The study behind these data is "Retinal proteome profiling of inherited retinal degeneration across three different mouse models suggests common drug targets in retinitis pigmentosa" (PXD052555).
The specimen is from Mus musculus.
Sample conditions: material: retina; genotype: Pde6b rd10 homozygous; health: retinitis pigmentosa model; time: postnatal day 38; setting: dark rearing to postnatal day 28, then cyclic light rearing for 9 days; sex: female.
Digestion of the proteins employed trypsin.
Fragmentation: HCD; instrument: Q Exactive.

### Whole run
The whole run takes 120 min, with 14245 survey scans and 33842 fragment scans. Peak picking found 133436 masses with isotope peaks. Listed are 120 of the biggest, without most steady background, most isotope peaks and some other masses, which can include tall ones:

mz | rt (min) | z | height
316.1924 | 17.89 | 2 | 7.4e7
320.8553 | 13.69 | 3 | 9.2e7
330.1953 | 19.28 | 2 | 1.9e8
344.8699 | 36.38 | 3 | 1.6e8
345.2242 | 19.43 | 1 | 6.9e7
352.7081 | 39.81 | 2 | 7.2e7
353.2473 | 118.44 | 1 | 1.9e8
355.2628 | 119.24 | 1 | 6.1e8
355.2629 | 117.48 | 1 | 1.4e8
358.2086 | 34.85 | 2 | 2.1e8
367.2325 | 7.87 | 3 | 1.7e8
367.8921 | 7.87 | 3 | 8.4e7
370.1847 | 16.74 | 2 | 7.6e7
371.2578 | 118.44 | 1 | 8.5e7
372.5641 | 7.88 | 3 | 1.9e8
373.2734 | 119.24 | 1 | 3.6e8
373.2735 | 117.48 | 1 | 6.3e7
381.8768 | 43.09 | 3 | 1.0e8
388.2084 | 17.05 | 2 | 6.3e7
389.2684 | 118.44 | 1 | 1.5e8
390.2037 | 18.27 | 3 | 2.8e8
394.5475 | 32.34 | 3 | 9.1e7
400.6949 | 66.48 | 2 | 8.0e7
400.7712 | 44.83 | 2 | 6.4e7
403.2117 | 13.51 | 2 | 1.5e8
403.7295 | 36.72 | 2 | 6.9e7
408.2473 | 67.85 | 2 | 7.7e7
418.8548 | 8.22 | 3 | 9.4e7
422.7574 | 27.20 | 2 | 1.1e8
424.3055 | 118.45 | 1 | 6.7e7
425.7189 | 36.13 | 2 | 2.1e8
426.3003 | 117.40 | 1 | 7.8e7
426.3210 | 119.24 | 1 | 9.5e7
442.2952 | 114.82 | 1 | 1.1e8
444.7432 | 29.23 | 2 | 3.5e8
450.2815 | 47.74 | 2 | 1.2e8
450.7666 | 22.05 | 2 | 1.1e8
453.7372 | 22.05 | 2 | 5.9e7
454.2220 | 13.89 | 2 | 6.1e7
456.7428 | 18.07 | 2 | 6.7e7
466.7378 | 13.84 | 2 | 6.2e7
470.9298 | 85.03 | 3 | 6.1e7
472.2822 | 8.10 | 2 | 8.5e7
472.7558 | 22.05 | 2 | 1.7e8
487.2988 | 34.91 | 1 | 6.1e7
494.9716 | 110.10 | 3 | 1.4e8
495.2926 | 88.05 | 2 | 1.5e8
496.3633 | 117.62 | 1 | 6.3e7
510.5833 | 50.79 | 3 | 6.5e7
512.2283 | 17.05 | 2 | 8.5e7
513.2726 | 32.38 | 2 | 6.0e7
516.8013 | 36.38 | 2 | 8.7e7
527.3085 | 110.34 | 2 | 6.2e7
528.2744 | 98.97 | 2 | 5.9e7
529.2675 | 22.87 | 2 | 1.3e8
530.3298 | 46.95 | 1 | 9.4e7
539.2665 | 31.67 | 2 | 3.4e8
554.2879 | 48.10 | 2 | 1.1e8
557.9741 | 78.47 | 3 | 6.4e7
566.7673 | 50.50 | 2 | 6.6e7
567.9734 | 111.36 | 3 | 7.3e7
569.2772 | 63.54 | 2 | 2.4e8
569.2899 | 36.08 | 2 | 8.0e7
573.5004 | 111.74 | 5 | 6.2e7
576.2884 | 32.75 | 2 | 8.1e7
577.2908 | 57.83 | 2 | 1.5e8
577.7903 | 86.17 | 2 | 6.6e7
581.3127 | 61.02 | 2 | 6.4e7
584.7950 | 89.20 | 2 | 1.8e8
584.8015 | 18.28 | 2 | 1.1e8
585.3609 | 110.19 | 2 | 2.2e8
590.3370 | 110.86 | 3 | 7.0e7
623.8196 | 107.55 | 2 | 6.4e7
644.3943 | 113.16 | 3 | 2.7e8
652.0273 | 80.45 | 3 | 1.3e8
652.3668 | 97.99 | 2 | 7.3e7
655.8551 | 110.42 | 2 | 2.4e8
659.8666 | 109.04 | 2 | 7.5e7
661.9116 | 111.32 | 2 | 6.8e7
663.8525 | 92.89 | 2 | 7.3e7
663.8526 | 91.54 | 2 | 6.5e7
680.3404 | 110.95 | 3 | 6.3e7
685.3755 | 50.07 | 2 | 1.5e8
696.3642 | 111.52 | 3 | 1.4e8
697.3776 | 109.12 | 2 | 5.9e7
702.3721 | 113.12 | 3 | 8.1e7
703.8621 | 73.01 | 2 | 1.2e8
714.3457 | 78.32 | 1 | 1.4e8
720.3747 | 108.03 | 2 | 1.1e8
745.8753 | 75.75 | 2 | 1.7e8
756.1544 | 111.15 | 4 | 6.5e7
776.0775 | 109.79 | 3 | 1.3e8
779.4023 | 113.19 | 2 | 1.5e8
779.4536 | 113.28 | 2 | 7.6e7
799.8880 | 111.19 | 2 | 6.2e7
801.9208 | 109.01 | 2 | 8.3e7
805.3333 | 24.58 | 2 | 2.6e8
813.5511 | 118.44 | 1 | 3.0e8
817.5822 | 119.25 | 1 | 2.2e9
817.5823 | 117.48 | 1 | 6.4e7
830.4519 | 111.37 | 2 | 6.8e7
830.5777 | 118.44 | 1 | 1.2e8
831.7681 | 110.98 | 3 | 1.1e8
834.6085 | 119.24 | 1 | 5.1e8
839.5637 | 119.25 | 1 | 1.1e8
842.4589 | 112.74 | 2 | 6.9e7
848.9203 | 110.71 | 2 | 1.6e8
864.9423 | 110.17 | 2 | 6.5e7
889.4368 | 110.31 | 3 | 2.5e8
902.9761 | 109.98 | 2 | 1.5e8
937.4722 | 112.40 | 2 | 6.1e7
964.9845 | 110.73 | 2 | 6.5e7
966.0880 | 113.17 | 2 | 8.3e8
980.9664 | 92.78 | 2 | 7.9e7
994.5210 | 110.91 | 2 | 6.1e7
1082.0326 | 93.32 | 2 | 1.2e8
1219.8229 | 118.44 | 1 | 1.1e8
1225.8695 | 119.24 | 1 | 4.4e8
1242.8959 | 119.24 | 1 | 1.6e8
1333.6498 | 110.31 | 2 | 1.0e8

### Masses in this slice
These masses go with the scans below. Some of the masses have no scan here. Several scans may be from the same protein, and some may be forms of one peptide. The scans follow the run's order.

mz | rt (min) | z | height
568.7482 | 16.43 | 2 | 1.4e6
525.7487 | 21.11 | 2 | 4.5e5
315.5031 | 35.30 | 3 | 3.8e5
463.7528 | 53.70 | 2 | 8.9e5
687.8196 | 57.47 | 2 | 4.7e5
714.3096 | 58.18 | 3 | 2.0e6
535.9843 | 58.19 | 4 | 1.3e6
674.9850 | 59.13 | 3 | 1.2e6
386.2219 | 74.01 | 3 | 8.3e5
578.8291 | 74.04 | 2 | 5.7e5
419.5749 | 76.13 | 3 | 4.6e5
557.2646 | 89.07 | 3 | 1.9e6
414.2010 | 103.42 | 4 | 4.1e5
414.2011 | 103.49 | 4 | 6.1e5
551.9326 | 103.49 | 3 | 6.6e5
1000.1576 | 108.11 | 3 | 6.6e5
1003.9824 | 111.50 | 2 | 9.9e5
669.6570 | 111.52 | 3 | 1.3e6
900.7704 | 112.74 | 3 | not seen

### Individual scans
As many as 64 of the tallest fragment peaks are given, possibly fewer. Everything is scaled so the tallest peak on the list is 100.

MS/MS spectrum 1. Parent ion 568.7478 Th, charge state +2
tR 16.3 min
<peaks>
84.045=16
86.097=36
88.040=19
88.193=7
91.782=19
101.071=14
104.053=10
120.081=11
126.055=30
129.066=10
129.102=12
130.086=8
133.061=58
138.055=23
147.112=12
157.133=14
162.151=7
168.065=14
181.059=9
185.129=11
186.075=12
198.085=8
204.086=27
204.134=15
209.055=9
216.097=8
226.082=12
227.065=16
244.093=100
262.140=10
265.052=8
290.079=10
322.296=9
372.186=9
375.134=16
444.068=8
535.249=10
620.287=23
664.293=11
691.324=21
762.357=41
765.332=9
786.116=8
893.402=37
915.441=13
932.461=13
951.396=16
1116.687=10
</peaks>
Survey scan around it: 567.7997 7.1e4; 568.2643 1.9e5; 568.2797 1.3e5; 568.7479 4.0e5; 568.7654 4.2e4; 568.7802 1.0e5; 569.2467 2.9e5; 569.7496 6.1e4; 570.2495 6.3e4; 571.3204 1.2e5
Top candidate: DQMAATEQDK
Confidence in the match: 99%
Annotation:
<peaks>
84.045=16 (immonium E-H2O)
86.097=36 (unassigned)
88.040=19 (a1)
88.193=7 (unassigned)
91.782=19 (unassigned)
101.071=14 (immonium Q)
104.053=10 (immonium M)
120.081=11 (unassigned)
126.055=30 (unassigned)
129.066=10 (unassigned)
129.102=12 (y1-H2O)
130.086=8 (y1-NH3)
133.061=58 (unassigned)
138.055=23 (unassigned)
147.112=12 (y1)
157.133=14 (unassigned)
162.151=7 (unassigned)
168.065=14 (unassigned)
181.059=9 (unassigned)
185.129=11 (unassigned)
186.075=12 (unassigned)
198.085=8 (unassigned)
204.086=27 (unassigned)
204.134=15 (unassigned)
209.055=9 (unassigned)
216.097=8 (a2)
226.082=12 (b2-H2O)
227.065=16 (b2-NH3)
244.093=100 (b2)
262.140=10 (y2)
265.052=8 (unassigned)
290.079=10 (unassigned)
322.296=9 (unassigned)
372.186=9 (y3-H2O)
375.134=16 (b3)
444.068=8 (unassigned)
535.249=10 (unassigned)
620.287=23 (y5)
664.293=11 (unassigned)
691.324=21 (y6)
762.357=41 (y7)
765.332=9 (unassigned)
786.116=8 (unassigned)
893.402=37 (y8)
915.441=13 (unassigned)
932.461=13 (unassigned)
951.396=16 (unassigned)
1116.687=10 (unassigned)
</peaks>

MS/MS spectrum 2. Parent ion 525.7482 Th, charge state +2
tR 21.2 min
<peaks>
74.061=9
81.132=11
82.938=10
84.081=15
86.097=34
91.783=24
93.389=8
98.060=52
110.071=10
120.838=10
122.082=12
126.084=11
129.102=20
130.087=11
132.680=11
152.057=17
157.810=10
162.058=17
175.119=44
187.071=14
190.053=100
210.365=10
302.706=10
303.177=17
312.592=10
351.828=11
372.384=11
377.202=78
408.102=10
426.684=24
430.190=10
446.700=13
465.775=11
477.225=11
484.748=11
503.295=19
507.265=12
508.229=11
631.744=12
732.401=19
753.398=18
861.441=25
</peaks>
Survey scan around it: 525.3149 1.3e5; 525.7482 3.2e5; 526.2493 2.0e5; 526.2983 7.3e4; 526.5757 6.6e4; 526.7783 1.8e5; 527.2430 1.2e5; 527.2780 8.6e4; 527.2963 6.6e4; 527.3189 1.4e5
Top candidate: (+42.01)-M(+15.99)ETQTVQR
Confidence in the match: 99%
Annotation:
<peaks>
74.061=9 (immonium T)
81.132=11 (unassigned)
82.938=10 (unassigned)
84.081=15 (unassigned)
86.097=34 (unassigned)
91.783=24 (unassigned)
93.389=8 (unassigned)
98.060=52 (unassigned)
110.071=10 (unassigned)
120.838=10 (unassigned)
122.082=12 (unassigned)
126.084=11 (unassigned)
129.102=20 (unassigned)
130.087=11 (unassigned)
132.680=11 (unassigned)
152.057=17 (unassigned)
157.810=10 (unassigned)
162.058=17 (a1)
175.119=44 (y1)
187.071=14 (unassigned)
190.053=100 (b1)
210.365=10 (unassigned)
302.706=10 (unassigned)
303.177=17 (y2)
312.592=10 (unassigned)
351.828=11 (unassigned)
372.384=11 (unassigned)
377.202=78 (unassigned)
408.102=10 (unassigned)
426.684=24 (unassigned)
430.190=10 (unassigned)
446.700=13 (unassigned)
465.775=11 (unassigned)
477.225=11 (unassigned)
484.748=11 (unassigned)
503.295=19 (y4)
507.265=12 (unassigned)
508.229=11 (unassigned)
631.744=12 (unassigned)
732.401=19 (y6)
753.398=18 (unassigned)
861.441=25 (y7)
</peaks>

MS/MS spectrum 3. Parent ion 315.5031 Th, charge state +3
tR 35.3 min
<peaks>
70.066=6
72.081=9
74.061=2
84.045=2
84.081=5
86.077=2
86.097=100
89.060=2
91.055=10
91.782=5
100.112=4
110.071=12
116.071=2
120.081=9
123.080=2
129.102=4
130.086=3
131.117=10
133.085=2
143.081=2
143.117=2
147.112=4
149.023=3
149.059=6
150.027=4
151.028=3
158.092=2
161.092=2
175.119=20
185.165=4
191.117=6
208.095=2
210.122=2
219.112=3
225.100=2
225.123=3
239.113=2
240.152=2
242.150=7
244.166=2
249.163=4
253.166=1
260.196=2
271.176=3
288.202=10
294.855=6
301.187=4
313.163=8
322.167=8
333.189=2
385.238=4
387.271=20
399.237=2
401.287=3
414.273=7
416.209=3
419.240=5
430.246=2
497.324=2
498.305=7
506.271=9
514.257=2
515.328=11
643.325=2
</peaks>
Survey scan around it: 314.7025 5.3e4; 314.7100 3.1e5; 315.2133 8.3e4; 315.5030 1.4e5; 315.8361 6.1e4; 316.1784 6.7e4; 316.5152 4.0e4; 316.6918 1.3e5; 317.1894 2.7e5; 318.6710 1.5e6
Top candidate: LSTHSPFR
Confidence in the match: 99%
Annotation:
<peaks>
70.066=6 (immonium P)
72.081=9 (unassigned)
74.061=2 (immonium T)
84.045=2 (unassigned)
84.081=5 (unassigned)
86.077=2 (unassigned)
86.097=100 (immonium L/I)
89.060=2 (unassigned)
91.055=10 (unassigned)
91.782=5 (unassigned)
100.112=4 (unassigned)
110.071=12 (immonium H)
116.071=2 (unassigned)
120.081=9 (immonium F)
123.080=2 (unassigned)
129.102=4 (unassigned)
130.086=3 (unassigned)
131.117=10 (unassigned)
133.085=2 (unassigned)
143.081=2 (unassigned)
143.117=2 (unassigned)
147.112=4 (unassigned)
149.023=3 (unassigned)
149.059=6 (unassigned)
150.027=4 (unassigned)
151.028=3 (unassigned)
158.092=2 (y1-NH3)
161.092=2 (unassigned)
175.119=20 (y1)
185.165=4 (unassigned)
191.117=6 (unassigned)
208.095=2 (unassigned)
210.122=2 (y3²⁺)
219.112=3 (unassigned)
225.100=2 (int HS)
225.123=3 (unassigned)
239.113=2 (int TH)
240.152=2 (unassigned)
242.150=7 (unassigned)
244.166=2 (unassigned)
249.163=4 (unassigned)
253.166=1 (unassigned)
260.196=2 (unassigned)
271.176=3 (unassigned)
288.202=10 (unassigned)
294.855=6 (unassigned)
301.187=4 (unassigned)
313.163=8 (y5-H2O²⁺)
322.167=8 (y5²⁺)
333.189=2 (unassigned)
385.238=4 (unassigned)
387.271=20 (unassigned)
399.237=2 (unassigned)
401.287=3 (unassigned)
414.273=7 (unassigned)
416.209=3 (y7²⁺)
419.240=5 (y3)
430.246=2 (unassigned)
497.324=2 (unassigned)
498.305=7 (unassigned)
506.271=9 (y4)
514.257=2 (unassigned)
515.328=11 (unassigned)
643.325=2 (y5)
</peaks>

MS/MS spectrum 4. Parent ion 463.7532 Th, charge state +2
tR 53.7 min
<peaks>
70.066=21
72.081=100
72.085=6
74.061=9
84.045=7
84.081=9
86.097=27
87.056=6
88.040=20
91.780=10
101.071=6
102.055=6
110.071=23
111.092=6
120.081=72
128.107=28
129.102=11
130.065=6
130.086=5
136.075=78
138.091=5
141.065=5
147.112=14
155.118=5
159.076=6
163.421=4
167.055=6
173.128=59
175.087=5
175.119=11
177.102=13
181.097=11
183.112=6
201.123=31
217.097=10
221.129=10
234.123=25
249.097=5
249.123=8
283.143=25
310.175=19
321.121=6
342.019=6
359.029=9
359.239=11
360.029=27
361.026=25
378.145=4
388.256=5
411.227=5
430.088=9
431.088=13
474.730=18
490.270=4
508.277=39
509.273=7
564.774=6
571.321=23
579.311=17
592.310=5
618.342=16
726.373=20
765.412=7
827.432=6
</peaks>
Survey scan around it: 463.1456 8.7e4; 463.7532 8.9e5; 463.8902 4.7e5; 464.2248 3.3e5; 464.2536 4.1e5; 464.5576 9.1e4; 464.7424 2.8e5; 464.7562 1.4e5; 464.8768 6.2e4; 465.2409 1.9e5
Top candidate: VTFAPTYK
Confidence in the match: 99%
Annotation:
<peaks>
70.066=21 (immonium P)
72.081=100 (immonium V)
72.085=6 (unassigned)
74.061=9 (immonium T)
84.045=7 (unassigned)
84.081=9 (immonium K-NH3)
86.097=27 (unassigned)
87.056=6 (unassigned)
88.040=20 (unassigned)
91.780=10 (unassigned)
101.071=6 (unassigned)
102.055=6 (unassigned)
110.071=23 (unassigned)
111.092=6 (unassigned)
120.081=72 (immonium F)
128.107=28 (unassigned)
129.102=11 (y1-H2O)
130.065=6 (unassigned)
130.086=5 (y1-NH3)
136.075=78 (immonium Y)
138.091=5 (unassigned)
141.065=5 (unassigned)
147.112=14 (y1)
155.118=5 (unassigned)
159.076=6 (unassigned)
163.421=4 (unassigned)
167.055=6 (unassigned)
173.128=59 (a2)
175.087=5 (unassigned)
175.119=11 (unassigned)
177.102=13 (unassigned)
181.097=11 (unassigned)
183.112=6 (b2-H2O)
201.123=31 (b2)
217.097=10 (unassigned)
221.129=10 (int TF-CO)
234.123=25 (unassigned)
249.097=5 (unassigned)
249.123=8 (int TF)
283.143=25 (unassigned)
310.175=19 (y2)
321.121=6 (unassigned)
342.019=6 (unassigned)
359.029=9 (unassigned)
359.239=11 (unassigned)
360.029=27 (unassigned)
361.026=25 (unassigned)
378.145=4 (unassigned)
388.256=5 (unassigned)
411.227=5 (y3)
430.088=9 (unassigned)
431.088=13 (unassigned)
474.730=18 (unassigned)
490.270=4 (y4-H2O)
508.277=39 (y4)
509.273=7 (unassigned)
564.774=6 (unassigned)
571.321=23 (unassigned)
579.311=17 (y5)
592.310=5 (unassigned)
618.342=16 (unassigned)
726.373=20 (y6)
765.412=7 (unassigned)
827.432=6 (y7)
</peaks>

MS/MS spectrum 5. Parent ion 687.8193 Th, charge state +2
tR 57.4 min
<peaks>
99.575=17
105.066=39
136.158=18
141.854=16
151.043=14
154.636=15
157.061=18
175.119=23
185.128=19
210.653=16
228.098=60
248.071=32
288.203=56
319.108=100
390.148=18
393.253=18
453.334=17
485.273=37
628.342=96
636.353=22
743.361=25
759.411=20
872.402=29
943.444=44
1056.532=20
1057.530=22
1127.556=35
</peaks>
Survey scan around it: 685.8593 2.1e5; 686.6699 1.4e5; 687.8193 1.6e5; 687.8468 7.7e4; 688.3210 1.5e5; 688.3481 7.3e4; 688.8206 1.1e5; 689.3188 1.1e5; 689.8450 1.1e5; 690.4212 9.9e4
Top candidate: SC(+57.02)ALAEDPQDLR
Confidence in the match: 99%
Annotation:
<peaks>
99.575=17 (unassigned)
105.066=39 (unassigned)
136.158=18 (unassigned)
141.854=16 (unassigned)
151.043=14 (unassigned)
154.636=15 (unassigned)
157.061=18 (unassigned)
175.119=23 (y1)
185.128=19 (int AL)
210.653=16 (unassigned)
228.098=60 (unassigned)
248.071=32 (b2)
288.203=56 (y2)
319.108=100 (b3)
390.148=18 (unassigned)
393.253=18 (unassigned)
453.334=17 (unassigned)
485.273=37 (unassigned)
628.342=96 (y5)
636.353=22 (unassigned)
743.361=25 (y6)
759.411=20 (unassigned)
872.402=29 (y7)
943.444=44 (y8)
1056.532=20 (y9)
1057.530=22 (y9 M+1)
1127.556=35 (y10)
</peaks>

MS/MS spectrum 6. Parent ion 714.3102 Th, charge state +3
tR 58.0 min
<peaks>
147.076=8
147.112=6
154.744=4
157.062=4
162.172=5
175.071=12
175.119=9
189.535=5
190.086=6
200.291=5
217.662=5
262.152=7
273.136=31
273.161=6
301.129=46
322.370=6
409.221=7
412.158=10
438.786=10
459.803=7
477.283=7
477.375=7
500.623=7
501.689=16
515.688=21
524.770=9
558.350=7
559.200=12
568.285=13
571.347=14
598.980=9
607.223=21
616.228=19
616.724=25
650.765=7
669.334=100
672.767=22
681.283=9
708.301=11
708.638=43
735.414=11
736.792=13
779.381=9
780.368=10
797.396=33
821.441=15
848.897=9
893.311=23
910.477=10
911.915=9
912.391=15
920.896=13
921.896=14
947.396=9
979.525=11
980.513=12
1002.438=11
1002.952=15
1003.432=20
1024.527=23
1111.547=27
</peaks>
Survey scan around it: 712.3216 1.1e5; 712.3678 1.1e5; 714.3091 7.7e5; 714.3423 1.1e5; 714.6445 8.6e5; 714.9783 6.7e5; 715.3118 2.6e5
Top candidate: HYEC(+57.02)STDHSNLQPYFSR
Confidence in the match: 99%
Annotation:
<peaks>
147.076=8 (unassigned)
147.112=6 (unassigned)
154.744=4 (unassigned)
157.062=4 (unassigned)
162.172=5 (unassigned)
175.071=12 (unassigned)
175.119=9 (y1)
189.535=5 (unassigned)
190.086=6 (unassigned)
200.291=5 (unassigned)
217.662=5 (unassigned)
262.152=7 (y2)
273.136=31 (a2)
273.161=6 (unassigned)
301.129=46 (b2)
322.370=6 (unassigned)
409.221=7 (y3)
412.158=10 (b3-H2O)
438.786=10 (unassigned)
459.803=7 (unassigned)
477.283=7 (unassigned)
477.375=7 (unassigned)
500.623=7 (unassigned)
501.689=16 (unassigned)
515.688=21 (b8²⁺)
524.770=9 (unassigned)
558.350=7 (unassigned)
559.200=12 (b9²⁺)
568.285=13 (unassigned)
571.347=14 (unassigned)
598.980=9 (unassigned)
607.223=21 (b10-H2O²⁺)
616.228=19 (b10²⁺)
616.724=25 (unassigned)
650.765=7 (unassigned)
669.334=100 (y5)
672.767=22 (b11²⁺)
681.283=9 (unassigned)
708.301=11 (precursor-H2O³⁺)
708.638=43 (precursor-NH3³⁺)
735.414=11 (unassigned)
736.792=13 (b12²⁺)
779.381=9 (y6-H2O)
780.368=10 (y6-NH3)
797.396=33 (y6)
821.441=15 (unassigned)
848.897=9 (unassigned)
893.311=23 (b7)
910.477=10 (y7)
911.915=9 (unassigned)
912.391=15 (y15-NH3²⁺)
920.896=13 (y15²⁺)
921.896=14 (unassigned)
947.396=9 (unassigned)
979.525=11 (unassigned)
980.513=12 (unassigned)
1002.438=11 (y16²⁺)
1002.952=15 (unassigned)
1003.432=20 (unassigned)
1024.527=23 (y8)
1111.547=27 (y9)
</peaks>

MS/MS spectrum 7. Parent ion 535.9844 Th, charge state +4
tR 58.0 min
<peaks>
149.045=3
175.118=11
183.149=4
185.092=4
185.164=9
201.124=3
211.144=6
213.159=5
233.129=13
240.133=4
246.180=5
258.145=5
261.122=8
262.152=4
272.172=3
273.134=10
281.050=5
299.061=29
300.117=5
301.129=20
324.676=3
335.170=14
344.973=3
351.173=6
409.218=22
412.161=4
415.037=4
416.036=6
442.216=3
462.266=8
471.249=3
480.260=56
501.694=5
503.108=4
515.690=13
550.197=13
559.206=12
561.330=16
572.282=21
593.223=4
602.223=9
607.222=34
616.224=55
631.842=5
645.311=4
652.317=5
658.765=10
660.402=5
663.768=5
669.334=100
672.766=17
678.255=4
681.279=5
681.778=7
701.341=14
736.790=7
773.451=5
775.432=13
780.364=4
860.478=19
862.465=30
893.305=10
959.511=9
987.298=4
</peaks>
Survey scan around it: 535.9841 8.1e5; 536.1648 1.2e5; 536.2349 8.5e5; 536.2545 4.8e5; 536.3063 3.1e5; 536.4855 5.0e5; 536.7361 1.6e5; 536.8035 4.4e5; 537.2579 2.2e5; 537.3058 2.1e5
The same neutral mass as scan 6, in a different charge state and at about the same time. Recurring here: scan 6's b9²⁺, b10²⁺, b11²⁺, b12²⁺, y1, y2, y3 and y5.
Top candidate: HYEC(+57.02)STDHSNLQPYFSR
Confidence in the match: 99%
Annotation:
<peaks>
149.045=3 (unassigned)
175.118=11 (y1)
183.149=4 (unassigned)
185.092=4 (unassigned)
185.164=9 (unassigned)
201.124=3 (unassigned)
211.144=6 (unassigned)
213.159=5 (unassigned)
233.129=13 (int PY-CO)
240.133=4 (unassigned)
246.180=5 (unassigned)
258.145=5 (unassigned)
261.122=8 (int PY)
262.152=4 (y2)
272.172=3 (unassigned)
273.134=10 (a2)
281.050=5 (unassigned)
299.061=29 (unassigned)
300.117=5 (unassigned)
301.129=20 (b2)
324.676=3 (unassigned)
335.170=14 (y5²⁺)
344.973=3 (unassigned)
351.173=6 (unassigned)
409.218=22 (y3)
412.161=4 (b3-H2O)
415.037=4 (unassigned)
416.036=6 (unassigned)
442.216=3 (unassigned)
462.266=8 (unassigned)
471.249=3 (unassigned)
480.260=56 (unassigned)
501.694=5 (unassigned)
503.108=4 (unassigned)
515.690=13 (b8²⁺)
550.197=13 (b9-H2O²⁺)
559.206=12 (b9²⁺)
561.330=16 (unassigned)
572.282=21 (y4)
593.223=4 (unassigned)
602.223=9 (unassigned)
607.222=34 (b10-H2O²⁺)
616.224=55 (b10²⁺)
631.842=5 (unassigned)
645.311=4 (unassigned)
652.317=5 (y5-NH3)
658.765=10 (unassigned)
660.402=5 (unassigned)
663.768=5 (b11-H2O²⁺)
669.334=100 (y5)
672.766=17 (b11²⁺)
678.255=4 (unassigned)
681.279=5 (unassigned)
681.778=7 (unassigned)
701.341=14 (unassigned)
736.790=7 (b12²⁺)
773.451=5 (unassigned)
775.432=13 (unassigned)
780.364=4 (y6-NH3)
860.478=19 (unassigned)
862.465=30 (unassigned)
893.305=10 (b7)
959.511=9 (unassigned)
987.298=4 (unassigned)
</peaks>
Probably mixed in: LPSDVVTSVR (2+, m/z 536.80): 211.144 = b2 | 462.266 = y4 | 660.402 = y6 | 775.432 = y7 | 862.465 = y8 | 959.511 = y9

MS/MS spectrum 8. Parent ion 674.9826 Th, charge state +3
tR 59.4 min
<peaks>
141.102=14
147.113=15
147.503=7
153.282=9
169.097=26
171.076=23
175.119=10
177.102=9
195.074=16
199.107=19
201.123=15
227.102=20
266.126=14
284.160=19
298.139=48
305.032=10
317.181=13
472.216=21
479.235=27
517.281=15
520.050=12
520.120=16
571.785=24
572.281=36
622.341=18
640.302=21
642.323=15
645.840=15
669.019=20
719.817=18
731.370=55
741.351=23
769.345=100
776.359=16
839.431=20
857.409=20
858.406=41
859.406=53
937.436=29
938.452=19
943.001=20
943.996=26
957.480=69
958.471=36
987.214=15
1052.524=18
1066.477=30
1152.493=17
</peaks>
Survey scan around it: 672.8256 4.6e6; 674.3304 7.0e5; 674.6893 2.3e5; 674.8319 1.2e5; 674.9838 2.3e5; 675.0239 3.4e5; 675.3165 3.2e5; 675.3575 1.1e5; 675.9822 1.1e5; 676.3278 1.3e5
Top candidate: RGEEPAEPAEPEPTEAWK
Confidence in the match: 90%
Annotation:
<peaks>
141.102=14 (unassigned)
147.113=15 (y1)
147.503=7 (unassigned)
153.282=9 (unassigned)
169.097=26 (unassigned)
171.076=23 (unassigned)
175.119=10 (unassigned)
177.102=9 (unassigned)
195.074=16 (unassigned)
199.107=19 (unassigned)
201.123=15 (unassigned)
227.102=20 (unassigned)
266.126=14 (unassigned)
284.160=19 (unassigned)
298.139=48 (int EPA)
305.032=10 (unassigned)
317.181=13 (unassigned)
472.216=21 (b4)
479.235=27 (y8²⁺)
517.281=15 (unassigned)
520.050=12 (unassigned)
520.120=16 (unassigned)
571.785=24 (unassigned)
572.281=36 (unassigned)
622.341=18 (unassigned)
640.302=21 (b6)
642.323=15 (unassigned)
645.840=15 (unassigned)
669.019=20 (unassigned)
719.817=18 (unassigned)
731.370=55 (y6)
741.351=23 (a7)
769.345=100 (b7)
776.359=16 (y14²⁺)
839.431=20 (unassigned)
857.409=20 (unassigned)
858.406=41 (unassigned)
859.406=53 (unassigned)
937.436=29 (b9)
938.452=19 (unassigned)
943.001=20 (unassigned)
943.996=26 (unassigned)
957.480=69 (unassigned)
958.471=36 (unassigned)
987.214=15 (unassigned)
1052.524=18 (unassigned)
1066.477=30 (b10)
1152.493=17 (unassigned)
</peaks>

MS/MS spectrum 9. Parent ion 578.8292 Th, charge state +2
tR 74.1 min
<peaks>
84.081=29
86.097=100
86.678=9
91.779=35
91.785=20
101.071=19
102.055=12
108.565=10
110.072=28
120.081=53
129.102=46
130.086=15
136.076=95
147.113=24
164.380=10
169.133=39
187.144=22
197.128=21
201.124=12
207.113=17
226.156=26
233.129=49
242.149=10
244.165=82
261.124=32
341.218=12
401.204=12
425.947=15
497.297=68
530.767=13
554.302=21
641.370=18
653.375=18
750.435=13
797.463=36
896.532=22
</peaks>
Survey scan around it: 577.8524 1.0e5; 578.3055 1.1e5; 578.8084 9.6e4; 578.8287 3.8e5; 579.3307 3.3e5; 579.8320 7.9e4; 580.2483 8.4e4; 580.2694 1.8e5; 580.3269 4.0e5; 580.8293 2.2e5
Top candidate: YPVGVHFLPK
Confidence in the match: 99%
Annotation:
<peaks>
84.081=29 (immonium K-NH3)
86.097=100 (immonium L/I)
86.678=9 (unassigned)
91.779=35 (unassigned)
91.785=20 (unassigned)
101.071=19 (unassigned)
102.055=12 (unassigned)
108.565=10 (unassigned)
110.072=28 (immonium H)
120.081=53 (immonium F)
129.102=46 (y1-H2O)
130.086=15 (y1-NH3)
136.076=95 (immonium Y)
147.113=24 (y1)
164.380=10 (unassigned)
169.133=39 (int PV-CO)
187.144=22 (unassigned)
197.128=21 (int PV)
201.124=12 (unassigned)
207.113=17 (unassigned)
226.156=26 (y2-H2O)
233.129=49 (a2)
242.149=10 (unassigned)
244.165=82 (y2)
261.124=32 (b2)
341.218=12 (unassigned)
401.204=12 (unassigned)
425.947=15 (unassigned)
497.297=68 (y9²⁺)
530.767=13 (unassigned)
554.302=21 (unassigned)
641.370=18 (y5)
653.375=18 (unassigned)
750.435=13 (unassigned)
797.463=36 (y7)
896.532=22 (y8)
</peaks>

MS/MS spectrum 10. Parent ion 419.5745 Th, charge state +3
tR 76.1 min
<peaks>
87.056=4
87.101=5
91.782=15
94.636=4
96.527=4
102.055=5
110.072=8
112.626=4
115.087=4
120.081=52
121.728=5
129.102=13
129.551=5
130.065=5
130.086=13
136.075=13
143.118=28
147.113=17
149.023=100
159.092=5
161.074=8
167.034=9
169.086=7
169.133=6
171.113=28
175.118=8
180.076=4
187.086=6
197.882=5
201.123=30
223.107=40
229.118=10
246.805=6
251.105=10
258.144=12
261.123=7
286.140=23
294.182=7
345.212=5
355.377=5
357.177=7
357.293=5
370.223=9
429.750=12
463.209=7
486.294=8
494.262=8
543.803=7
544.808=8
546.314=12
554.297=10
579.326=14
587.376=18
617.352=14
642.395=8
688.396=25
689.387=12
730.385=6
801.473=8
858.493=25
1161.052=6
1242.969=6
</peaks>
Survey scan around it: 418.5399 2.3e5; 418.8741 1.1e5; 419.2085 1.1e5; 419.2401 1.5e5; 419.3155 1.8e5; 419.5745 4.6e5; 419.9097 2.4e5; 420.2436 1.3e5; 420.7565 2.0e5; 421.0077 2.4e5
Top candidate: VADIGLAAWGRK
Confidence in the match: 99%
Annotation:
<peaks>
87.056=4 (unassigned)
87.101=5 (unassigned)
91.782=15 (unassigned)
94.636=4 (unassigned)
96.527=4 (unassigned)
102.055=5 (unassigned)
110.072=8 (unassigned)
112.626=4 (unassigned)
115.087=4 (unassigned)
120.081=52 (unassigned)
121.728=5 (unassigned)
129.102=13 (y1-H2O)
129.551=5 (unassigned)
130.065=5 (unassigned)
130.086=13 (y1-NH3)
136.075=13 (unassigned)
143.118=28 (a2)
147.113=17 (y1)
149.023=100 (unassigned)
159.092=5 (immonium W)
161.074=8 (unassigned)
167.034=9 (unassigned)
169.086=7 (unassigned)
169.133=6 (unassigned)
171.113=28 (b2)
175.118=8 (unassigned)
180.076=4 (unassigned)
187.086=6 (unassigned)
197.882=5 (unassigned)
201.123=30 (unassigned)
223.107=40 (unassigned)
229.118=10 (unassigned)
246.805=6 (unassigned)
251.105=10 (unassigned)
258.144=12 (a3)
261.123=7 (unassigned)
286.140=23 (b3)
294.182=7 (unassigned)
345.212=5 (unassigned)
355.377=5 (unassigned)
357.177=7 (int ADIG)
357.293=5 (unassigned)
370.223=9 (unassigned)
429.750=12 (y8²⁺)
463.209=7 (unassigned)
486.294=8 (y9²⁺)
494.262=8 (unassigned)
543.803=7 (y10²⁺)
544.808=8 (unassigned)
546.314=12 (y4)
554.297=10 (unassigned)
579.326=14 (y11²⁺)
587.376=18 (unassigned)
617.352=14 (y5)
642.395=8 (unassigned)
688.396=25 (y6)
689.387=12 (unassigned)
730.385=6 (unassigned)
801.473=8 (y7)
858.493=25 (y8)
1161.052=6 (unassigned)
1242.969=6 (unassigned)
</peaks>

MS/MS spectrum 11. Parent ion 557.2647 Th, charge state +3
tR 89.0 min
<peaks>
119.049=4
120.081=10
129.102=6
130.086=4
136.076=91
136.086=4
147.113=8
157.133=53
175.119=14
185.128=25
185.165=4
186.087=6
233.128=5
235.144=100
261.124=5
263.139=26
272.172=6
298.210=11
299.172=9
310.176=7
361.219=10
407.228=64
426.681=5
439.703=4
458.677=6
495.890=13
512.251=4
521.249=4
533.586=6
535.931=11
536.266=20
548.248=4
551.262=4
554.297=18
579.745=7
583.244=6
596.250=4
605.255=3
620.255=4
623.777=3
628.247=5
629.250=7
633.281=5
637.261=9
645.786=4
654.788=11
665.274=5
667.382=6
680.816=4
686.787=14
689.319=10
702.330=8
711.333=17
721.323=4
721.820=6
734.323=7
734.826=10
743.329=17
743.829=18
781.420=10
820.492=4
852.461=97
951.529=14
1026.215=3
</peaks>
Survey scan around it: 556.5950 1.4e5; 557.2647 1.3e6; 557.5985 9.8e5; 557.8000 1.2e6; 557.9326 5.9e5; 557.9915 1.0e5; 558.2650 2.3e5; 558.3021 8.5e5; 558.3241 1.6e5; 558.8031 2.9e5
Top candidate: AILVDLEP(+15.99)GTMDSVR plus a calcium ion in place of two protons (+37.947 Da), site not determined
Confidence in the match: 60%
Lower-ranked matches: AILVDLEPGTM(+15.99)DSVR with a calcium ion in place of two protons (+37.947 Da) (unlocalised) [30%]
The doubt is over which residue is modified.
Annotation (top candidate):
<peaks>
119.049=4 (unassigned)
120.081=10 (unassigned)
129.102=6 (unassigned)
130.086=4 (unassigned)
136.076=91 (unassigned)
136.086=4 (unassigned)
147.113=8 (unassigned)
157.133=53 (a2)
175.119=14 (y1)
185.128=25 (b2)
185.165=4 (unassigned)
186.087=6 (unassigned)
233.128=5 (unassigned)
235.144=100 (unassigned)
261.124=5 (unassigned)
263.139=26 (unassigned)
272.172=6 (unassigned)
298.210=11 (b3)
299.172=9 (unassigned)
310.176=7 (unassigned)
361.219=10 (y3)
407.228=64 (unassigned)
426.681=5 (unassigned)
439.703=4 (unassigned)
458.677=6 (y8²⁺)
495.890=13 (y13³⁺)
512.251=4 (unassigned)
521.249=4 (unassigned)
533.586=6 (y14³⁺)
535.931=11 (unassigned)
536.266=20 (unassigned)
548.248=4 (unassigned)
551.262=4 (precursor-H2O³⁺)
554.297=18 (unassigned)
579.745=7 (y10²⁺)
583.244=6 (unassigned)
596.250=4 (unassigned)
605.255=3 (unassigned)
620.255=4 (unassigned)
623.777=3 (unassigned)
628.247=5 (y11-H2O²⁺)
629.250=7 (unassigned)
633.281=5 (unassigned)
637.261=9 (y11²⁺)
645.786=4 (unassigned)
654.788=11 (unassigned)
665.274=5 (unassigned)
667.382=6 (unassigned)
680.816=4 (unassigned)
686.787=14 (y12²⁺)
689.319=10 (unassigned)
702.330=8 (unassigned)
711.333=17 (unassigned)
721.323=4 (unassigned)
721.820=6 (unassigned)
734.323=7 (y13-H2O²⁺)
734.826=10 (y13-H2O²⁺ M+1)
743.329=17 (y13²⁺)
743.829=18 (y13²⁺ M+1)
781.420=10 (unassigned)
820.492=4 (unassigned)
852.461=97 (unassigned)
951.529=14 (unassigned)
1026.215=3 (unassigned)
</peaks>

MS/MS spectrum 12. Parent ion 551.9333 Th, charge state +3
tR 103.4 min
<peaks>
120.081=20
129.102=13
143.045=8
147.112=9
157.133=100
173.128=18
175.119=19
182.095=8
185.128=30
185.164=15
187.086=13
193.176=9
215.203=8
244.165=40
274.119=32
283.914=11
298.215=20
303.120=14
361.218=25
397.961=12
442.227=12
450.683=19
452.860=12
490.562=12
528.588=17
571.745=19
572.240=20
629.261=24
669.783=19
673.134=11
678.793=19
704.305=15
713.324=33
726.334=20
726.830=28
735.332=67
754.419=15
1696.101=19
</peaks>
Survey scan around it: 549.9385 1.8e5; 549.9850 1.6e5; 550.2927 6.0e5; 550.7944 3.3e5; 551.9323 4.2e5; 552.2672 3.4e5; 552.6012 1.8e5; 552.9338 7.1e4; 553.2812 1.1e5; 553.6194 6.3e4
Top candidate: AILVDLEPGTMDSVR with a calcium ion in place of two protons (+37.947 Da) (unlocalised)
Confidence in the match: 90%
Annotation:
<peaks>
120.081=20 (unassigned)
129.102=13 (unassigned)
143.045=8 (unassigned)
147.112=9 (unassigned)
157.133=100 (a2)
173.128=18 (unassigned)
175.119=19 (y1)
182.095=8 (unassigned)
185.128=30 (b2)
185.164=15 (unassigned)
187.086=13 (unassigned)
193.176=9 (unassigned)
215.203=8 (unassigned)
244.165=40 (unassigned)
274.119=32 (unassigned)
283.914=11 (unassigned)
298.215=20 (b3)
303.120=14 (unassigned)
361.218=25 (y3)
397.961=12 (unassigned)
442.227=12 (unassigned)
450.683=19 (y8²⁺)
452.860=12 (unassigned)
490.562=12 (y13³⁺)
528.588=17 (unassigned)
571.745=19 (y10²⁺)
572.240=20 (unassigned)
629.261=24 (y11²⁺)
669.783=19 (y12-H2O²⁺)
673.134=11 (unassigned)
678.793=19 (y12²⁺)
704.305=15 (unassigned)
713.324=33 (unassigned)
726.334=20 (y13-H2O²⁺)
726.830=28 (y13-NH3²⁺)
735.332=67 (y13²⁺)
754.419=15 (unassigned)
1696.101=19 (unassigned)
</peaks>

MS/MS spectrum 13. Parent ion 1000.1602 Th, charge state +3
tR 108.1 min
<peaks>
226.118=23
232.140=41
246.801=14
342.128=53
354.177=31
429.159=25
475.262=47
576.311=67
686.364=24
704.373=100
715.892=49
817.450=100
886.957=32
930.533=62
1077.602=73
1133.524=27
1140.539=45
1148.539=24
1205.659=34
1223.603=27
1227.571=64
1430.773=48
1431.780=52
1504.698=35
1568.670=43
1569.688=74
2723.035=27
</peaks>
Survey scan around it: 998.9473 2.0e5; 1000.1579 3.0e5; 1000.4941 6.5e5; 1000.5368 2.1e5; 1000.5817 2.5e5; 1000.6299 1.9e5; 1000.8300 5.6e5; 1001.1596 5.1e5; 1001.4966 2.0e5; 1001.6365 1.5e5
Top candidate: GLTM(+15.99)LDHEQVSPEDPGAQFLIQTGSVGR
Confidence in the match: 90%
Annotation:
<peaks>
226.118=23 (int PGA)
232.140=41 (y2)
246.801=14 (unassigned)
342.128=53 (int PED)
354.177=31 (int PGAQ)
429.159=25 (int SPED)
475.262=47 (y5)
576.311=67 (y6)
686.364=24 (y7-H2O)
704.373=100 (y7)
715.892=49 (y14²⁺)
817.450=100 (y8)
886.957=32 (unassigned)
930.533=62 (y9)
1077.602=73 (y10)
1133.524=27 (unassigned)
1140.539=45 (b10)
1148.539=24 (unassigned)
1205.659=34 (y11)
1223.603=27 (unassigned)
1227.571=64 (b11)
1430.773=48 (y14)
1431.780=52 (y14 M+1)
1504.698=35 (b14-CH4SO)
1568.670=43 (b14)
1569.688=74 (unassigned)
2723.035=27 (unassigned)
</peaks>

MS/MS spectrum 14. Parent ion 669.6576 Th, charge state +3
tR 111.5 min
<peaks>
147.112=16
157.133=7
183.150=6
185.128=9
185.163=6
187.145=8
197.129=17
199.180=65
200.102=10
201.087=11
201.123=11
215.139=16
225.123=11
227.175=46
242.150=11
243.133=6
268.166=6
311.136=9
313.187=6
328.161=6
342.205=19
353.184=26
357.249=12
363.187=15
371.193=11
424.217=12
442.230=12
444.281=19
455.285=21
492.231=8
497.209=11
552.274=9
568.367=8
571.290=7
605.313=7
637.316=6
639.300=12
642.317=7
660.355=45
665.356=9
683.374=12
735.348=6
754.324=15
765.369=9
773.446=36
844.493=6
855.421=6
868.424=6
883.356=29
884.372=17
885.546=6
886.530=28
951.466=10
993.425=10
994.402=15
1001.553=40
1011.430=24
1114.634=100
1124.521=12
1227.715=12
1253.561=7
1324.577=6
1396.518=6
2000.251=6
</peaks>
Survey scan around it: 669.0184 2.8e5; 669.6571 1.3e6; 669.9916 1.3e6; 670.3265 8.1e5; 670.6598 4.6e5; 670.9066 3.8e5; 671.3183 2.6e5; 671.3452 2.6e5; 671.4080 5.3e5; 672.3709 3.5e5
Top candidate: ELQAQIAELQEDFESEK
Confidence in the match: 99%
Annotation:
<peaks>
147.112=16 (y1)
157.133=7 (unassigned)
183.150=6 (unassigned)
185.128=9 (unassigned)
185.163=6 (unassigned)
187.145=8 (unassigned)
197.129=17 (unassigned)
199.180=65 (unassigned)
200.102=10 (unassigned)
201.087=11 (unassigned)
201.123=11 (unassigned)
215.139=16 (a2)
225.123=11 (b2-H2O)
227.175=46 (unassigned)
242.150=11 (unassigned)
243.133=6 (b2)
268.166=6 (unassigned)
311.136=9 (unassigned)
313.187=6 (int LQA)
328.161=6 (int QAQ)
342.205=19 (unassigned)
353.184=26 (b3-H2O)
357.249=12 (unassigned)
363.187=15 (y3)
371.193=11 (b3)
424.217=12 (b4-H2O)
442.230=12 (b4)
444.281=19 (unassigned)
455.285=21 (unassigned)
492.231=8 (y4)
497.209=11 (y8-H2O²⁺)
552.274=9 (b5-H2O)
568.367=8 (unassigned)
571.290=7 (unassigned)
605.313=7 (unassigned)
637.316=6 (unassigned)
639.300=12 (y5)
642.317=7 (unassigned)
660.355=45 (unassigned)
665.356=9 (b6-H2O)
683.374=12 (b6)
735.348=6 (unassigned)
754.324=15 (y6)
765.369=9 (unassigned)
773.446=36 (unassigned)
844.493=6 (unassigned)
855.421=6 (unassigned)
868.424=6 (unassigned)
883.356=29 (y7)
884.372=17 (unassigned)
885.546=6 (unassigned)
886.530=28 (unassigned)
951.466=10 (unassigned)
993.425=10 (y8-H2O)
994.402=15 (y8-NH3)
1001.553=40 (unassigned)
1011.430=24 (y8)
1114.634=100 (unassigned)
1124.521=12 (y9)
1227.715=12 (unassigned)
1253.561=7 (y10)
1324.577=6 (y11)
1396.518=6 (unassigned)
2000.251=6 (unassigned)
</peaks>

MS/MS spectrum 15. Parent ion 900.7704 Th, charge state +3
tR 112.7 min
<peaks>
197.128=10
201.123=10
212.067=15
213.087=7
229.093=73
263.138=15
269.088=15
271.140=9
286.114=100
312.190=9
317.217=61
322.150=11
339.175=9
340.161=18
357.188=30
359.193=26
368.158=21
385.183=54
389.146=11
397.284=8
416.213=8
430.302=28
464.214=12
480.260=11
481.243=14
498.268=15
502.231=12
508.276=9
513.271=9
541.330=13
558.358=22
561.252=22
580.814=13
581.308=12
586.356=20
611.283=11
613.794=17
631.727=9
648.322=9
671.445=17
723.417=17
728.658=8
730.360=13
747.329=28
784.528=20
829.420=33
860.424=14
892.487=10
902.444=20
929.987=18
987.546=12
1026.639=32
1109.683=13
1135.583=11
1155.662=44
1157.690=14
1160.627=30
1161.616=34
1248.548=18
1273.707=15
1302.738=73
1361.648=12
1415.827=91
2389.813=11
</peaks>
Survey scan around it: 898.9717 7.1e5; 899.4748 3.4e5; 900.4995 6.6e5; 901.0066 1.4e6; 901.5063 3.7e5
Top candidate: IM(+15.99)RPTDVPDQGLLC(+57.02)DLLWSDPDK
Confidence in the match: 90%
Annotation:
<peaks>
197.128=10 (b2-CH4SO)
201.123=10 (unassigned)
212.067=15 (unassigned)
213.087=7 (unassigned)
229.093=73 (unassigned)
263.138=15 (unassigned)
269.088=15 (unassigned)
271.140=9 (unassigned)
286.114=100 (unassigned)
312.190=9 (unassigned)
317.217=61 (unassigned)
322.150=11 (unassigned)
339.175=9 (unassigned)
340.161=18 (unassigned)
357.188=30 (unassigned)
359.193=26 (y3)
368.158=21 (unassigned)
385.183=54 (unassigned)
389.146=11 (unassigned)
397.284=8 (unassigned)
416.213=8 (unassigned)
430.302=28 (unassigned)
464.214=12 (unassigned)
480.260=11 (unassigned)
481.243=14 (unassigned)
498.268=15 (unassigned)
502.231=12 (unassigned)
508.276=9 (unassigned)
513.271=9 (unassigned)
541.330=13 (unassigned)
558.358=22 (unassigned)
561.252=22 (y5)
580.814=13 (unassigned)
581.308=12 (unassigned)
586.356=20 (unassigned)
611.283=11 (unassigned)
613.794=17 (b11²⁺)
631.727=9 (unassigned)
648.322=9 (unassigned)
671.445=17 (unassigned)
723.417=17 (unassigned)
728.658=8 (unassigned)
730.360=13 (b6)
747.329=28 (y6)
784.528=20 (unassigned)
829.420=33 (b7)
860.424=14 (y7)
892.487=10 (unassigned)
902.444=20 (unassigned)
929.987=18 (unassigned)
987.546=12 (unassigned)
1026.639=32 (unassigned)
1109.683=13 (unassigned)
1135.583=11 (unassigned)
1155.662=44 (unassigned)
1157.690=14 (unassigned)
1160.627=30 (unassigned)
1161.616=34 (unassigned)
1248.548=18 (y10)
1273.707=15 (unassigned)
1302.738=73 (unassigned)
1361.648=12 (y11)
1415.827=91 (unassigned)
2389.813=11 (unassigned)
</peaks>

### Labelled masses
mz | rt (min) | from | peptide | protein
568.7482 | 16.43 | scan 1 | DQMAATEQDK | Atp2a1
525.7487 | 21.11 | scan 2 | (+42.01)-M(+15.99)ETQTVQR | Cryba1
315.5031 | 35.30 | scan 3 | LSTHSPFR | Epb41
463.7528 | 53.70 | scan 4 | VTFAPTYK | Synj1
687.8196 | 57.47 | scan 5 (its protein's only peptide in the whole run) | SC(+57.02)ALAEDPQDLR | Ccar1 (rests on one peptide)
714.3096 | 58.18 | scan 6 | HYEC(+57.02)STDHSNLQPYFSR | Crygd (or a close relative)
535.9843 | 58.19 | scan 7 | HYEC(+57.02)STDHSNLQPYFSR | Crygd (or a close relative)
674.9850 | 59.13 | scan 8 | RGEEPAEPAEPEPTEAWK | Epb41
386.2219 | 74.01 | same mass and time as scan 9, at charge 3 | YPVGVHFLPK | Ahcy
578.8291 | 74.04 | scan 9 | YPVGVHFLPK | Ahcy
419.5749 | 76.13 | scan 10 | VADIGLAAWGRK | Ahcy
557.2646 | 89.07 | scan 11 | AILVDLEP(+15.99)GTMDSVR plus a calcium ion in place of two protons (+37.947 Da), site not determined (site uncertain) | Tubb2a (or a close relative)
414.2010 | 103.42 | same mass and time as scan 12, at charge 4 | AILVDLEPGTMDSVR plus a calcium ion in place of two protons (+37.947 Da), site not determined | Tubb2a (or a close relative)
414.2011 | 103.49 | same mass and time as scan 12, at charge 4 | AILVDLEPGTMDSVR with a calcium ion in place of two protons (+37.947 Da) (unlocalised) | Tubb2a (or a close relative)
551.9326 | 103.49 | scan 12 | AILVDLEPGTMDSVR plus a calcium ion in place of two protons (+37.947 Da), site not determined | Tubb2a (or a close relative)
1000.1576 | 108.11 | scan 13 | GLTM(+15.99)LDHEQVSPEDPGAQFLIQTGSVGR | Sae1
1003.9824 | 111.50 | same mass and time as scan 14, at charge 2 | ELQAQIAELQEDFESEK | Myh10
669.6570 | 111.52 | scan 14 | ELQAQIAELQEDFESEK | Myh10
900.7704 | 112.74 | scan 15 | IM(+15.99)RPTDVPDQGLLC(+57.02)DLLWSDPDK | Ppp1ca (or a close relative)

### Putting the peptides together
- Scans 3 and 8: 2 peptides of Protein 4.1 (Epb41, P48193). These scans cover residues 592-609 and 702-709 of its 858 residues.
- Scans 9 and 10: 2 peptides of Adenosylhomocysteinase (Ahcy, P50247). These scans cover residues 9-20 and 379-388 of its 432 residues.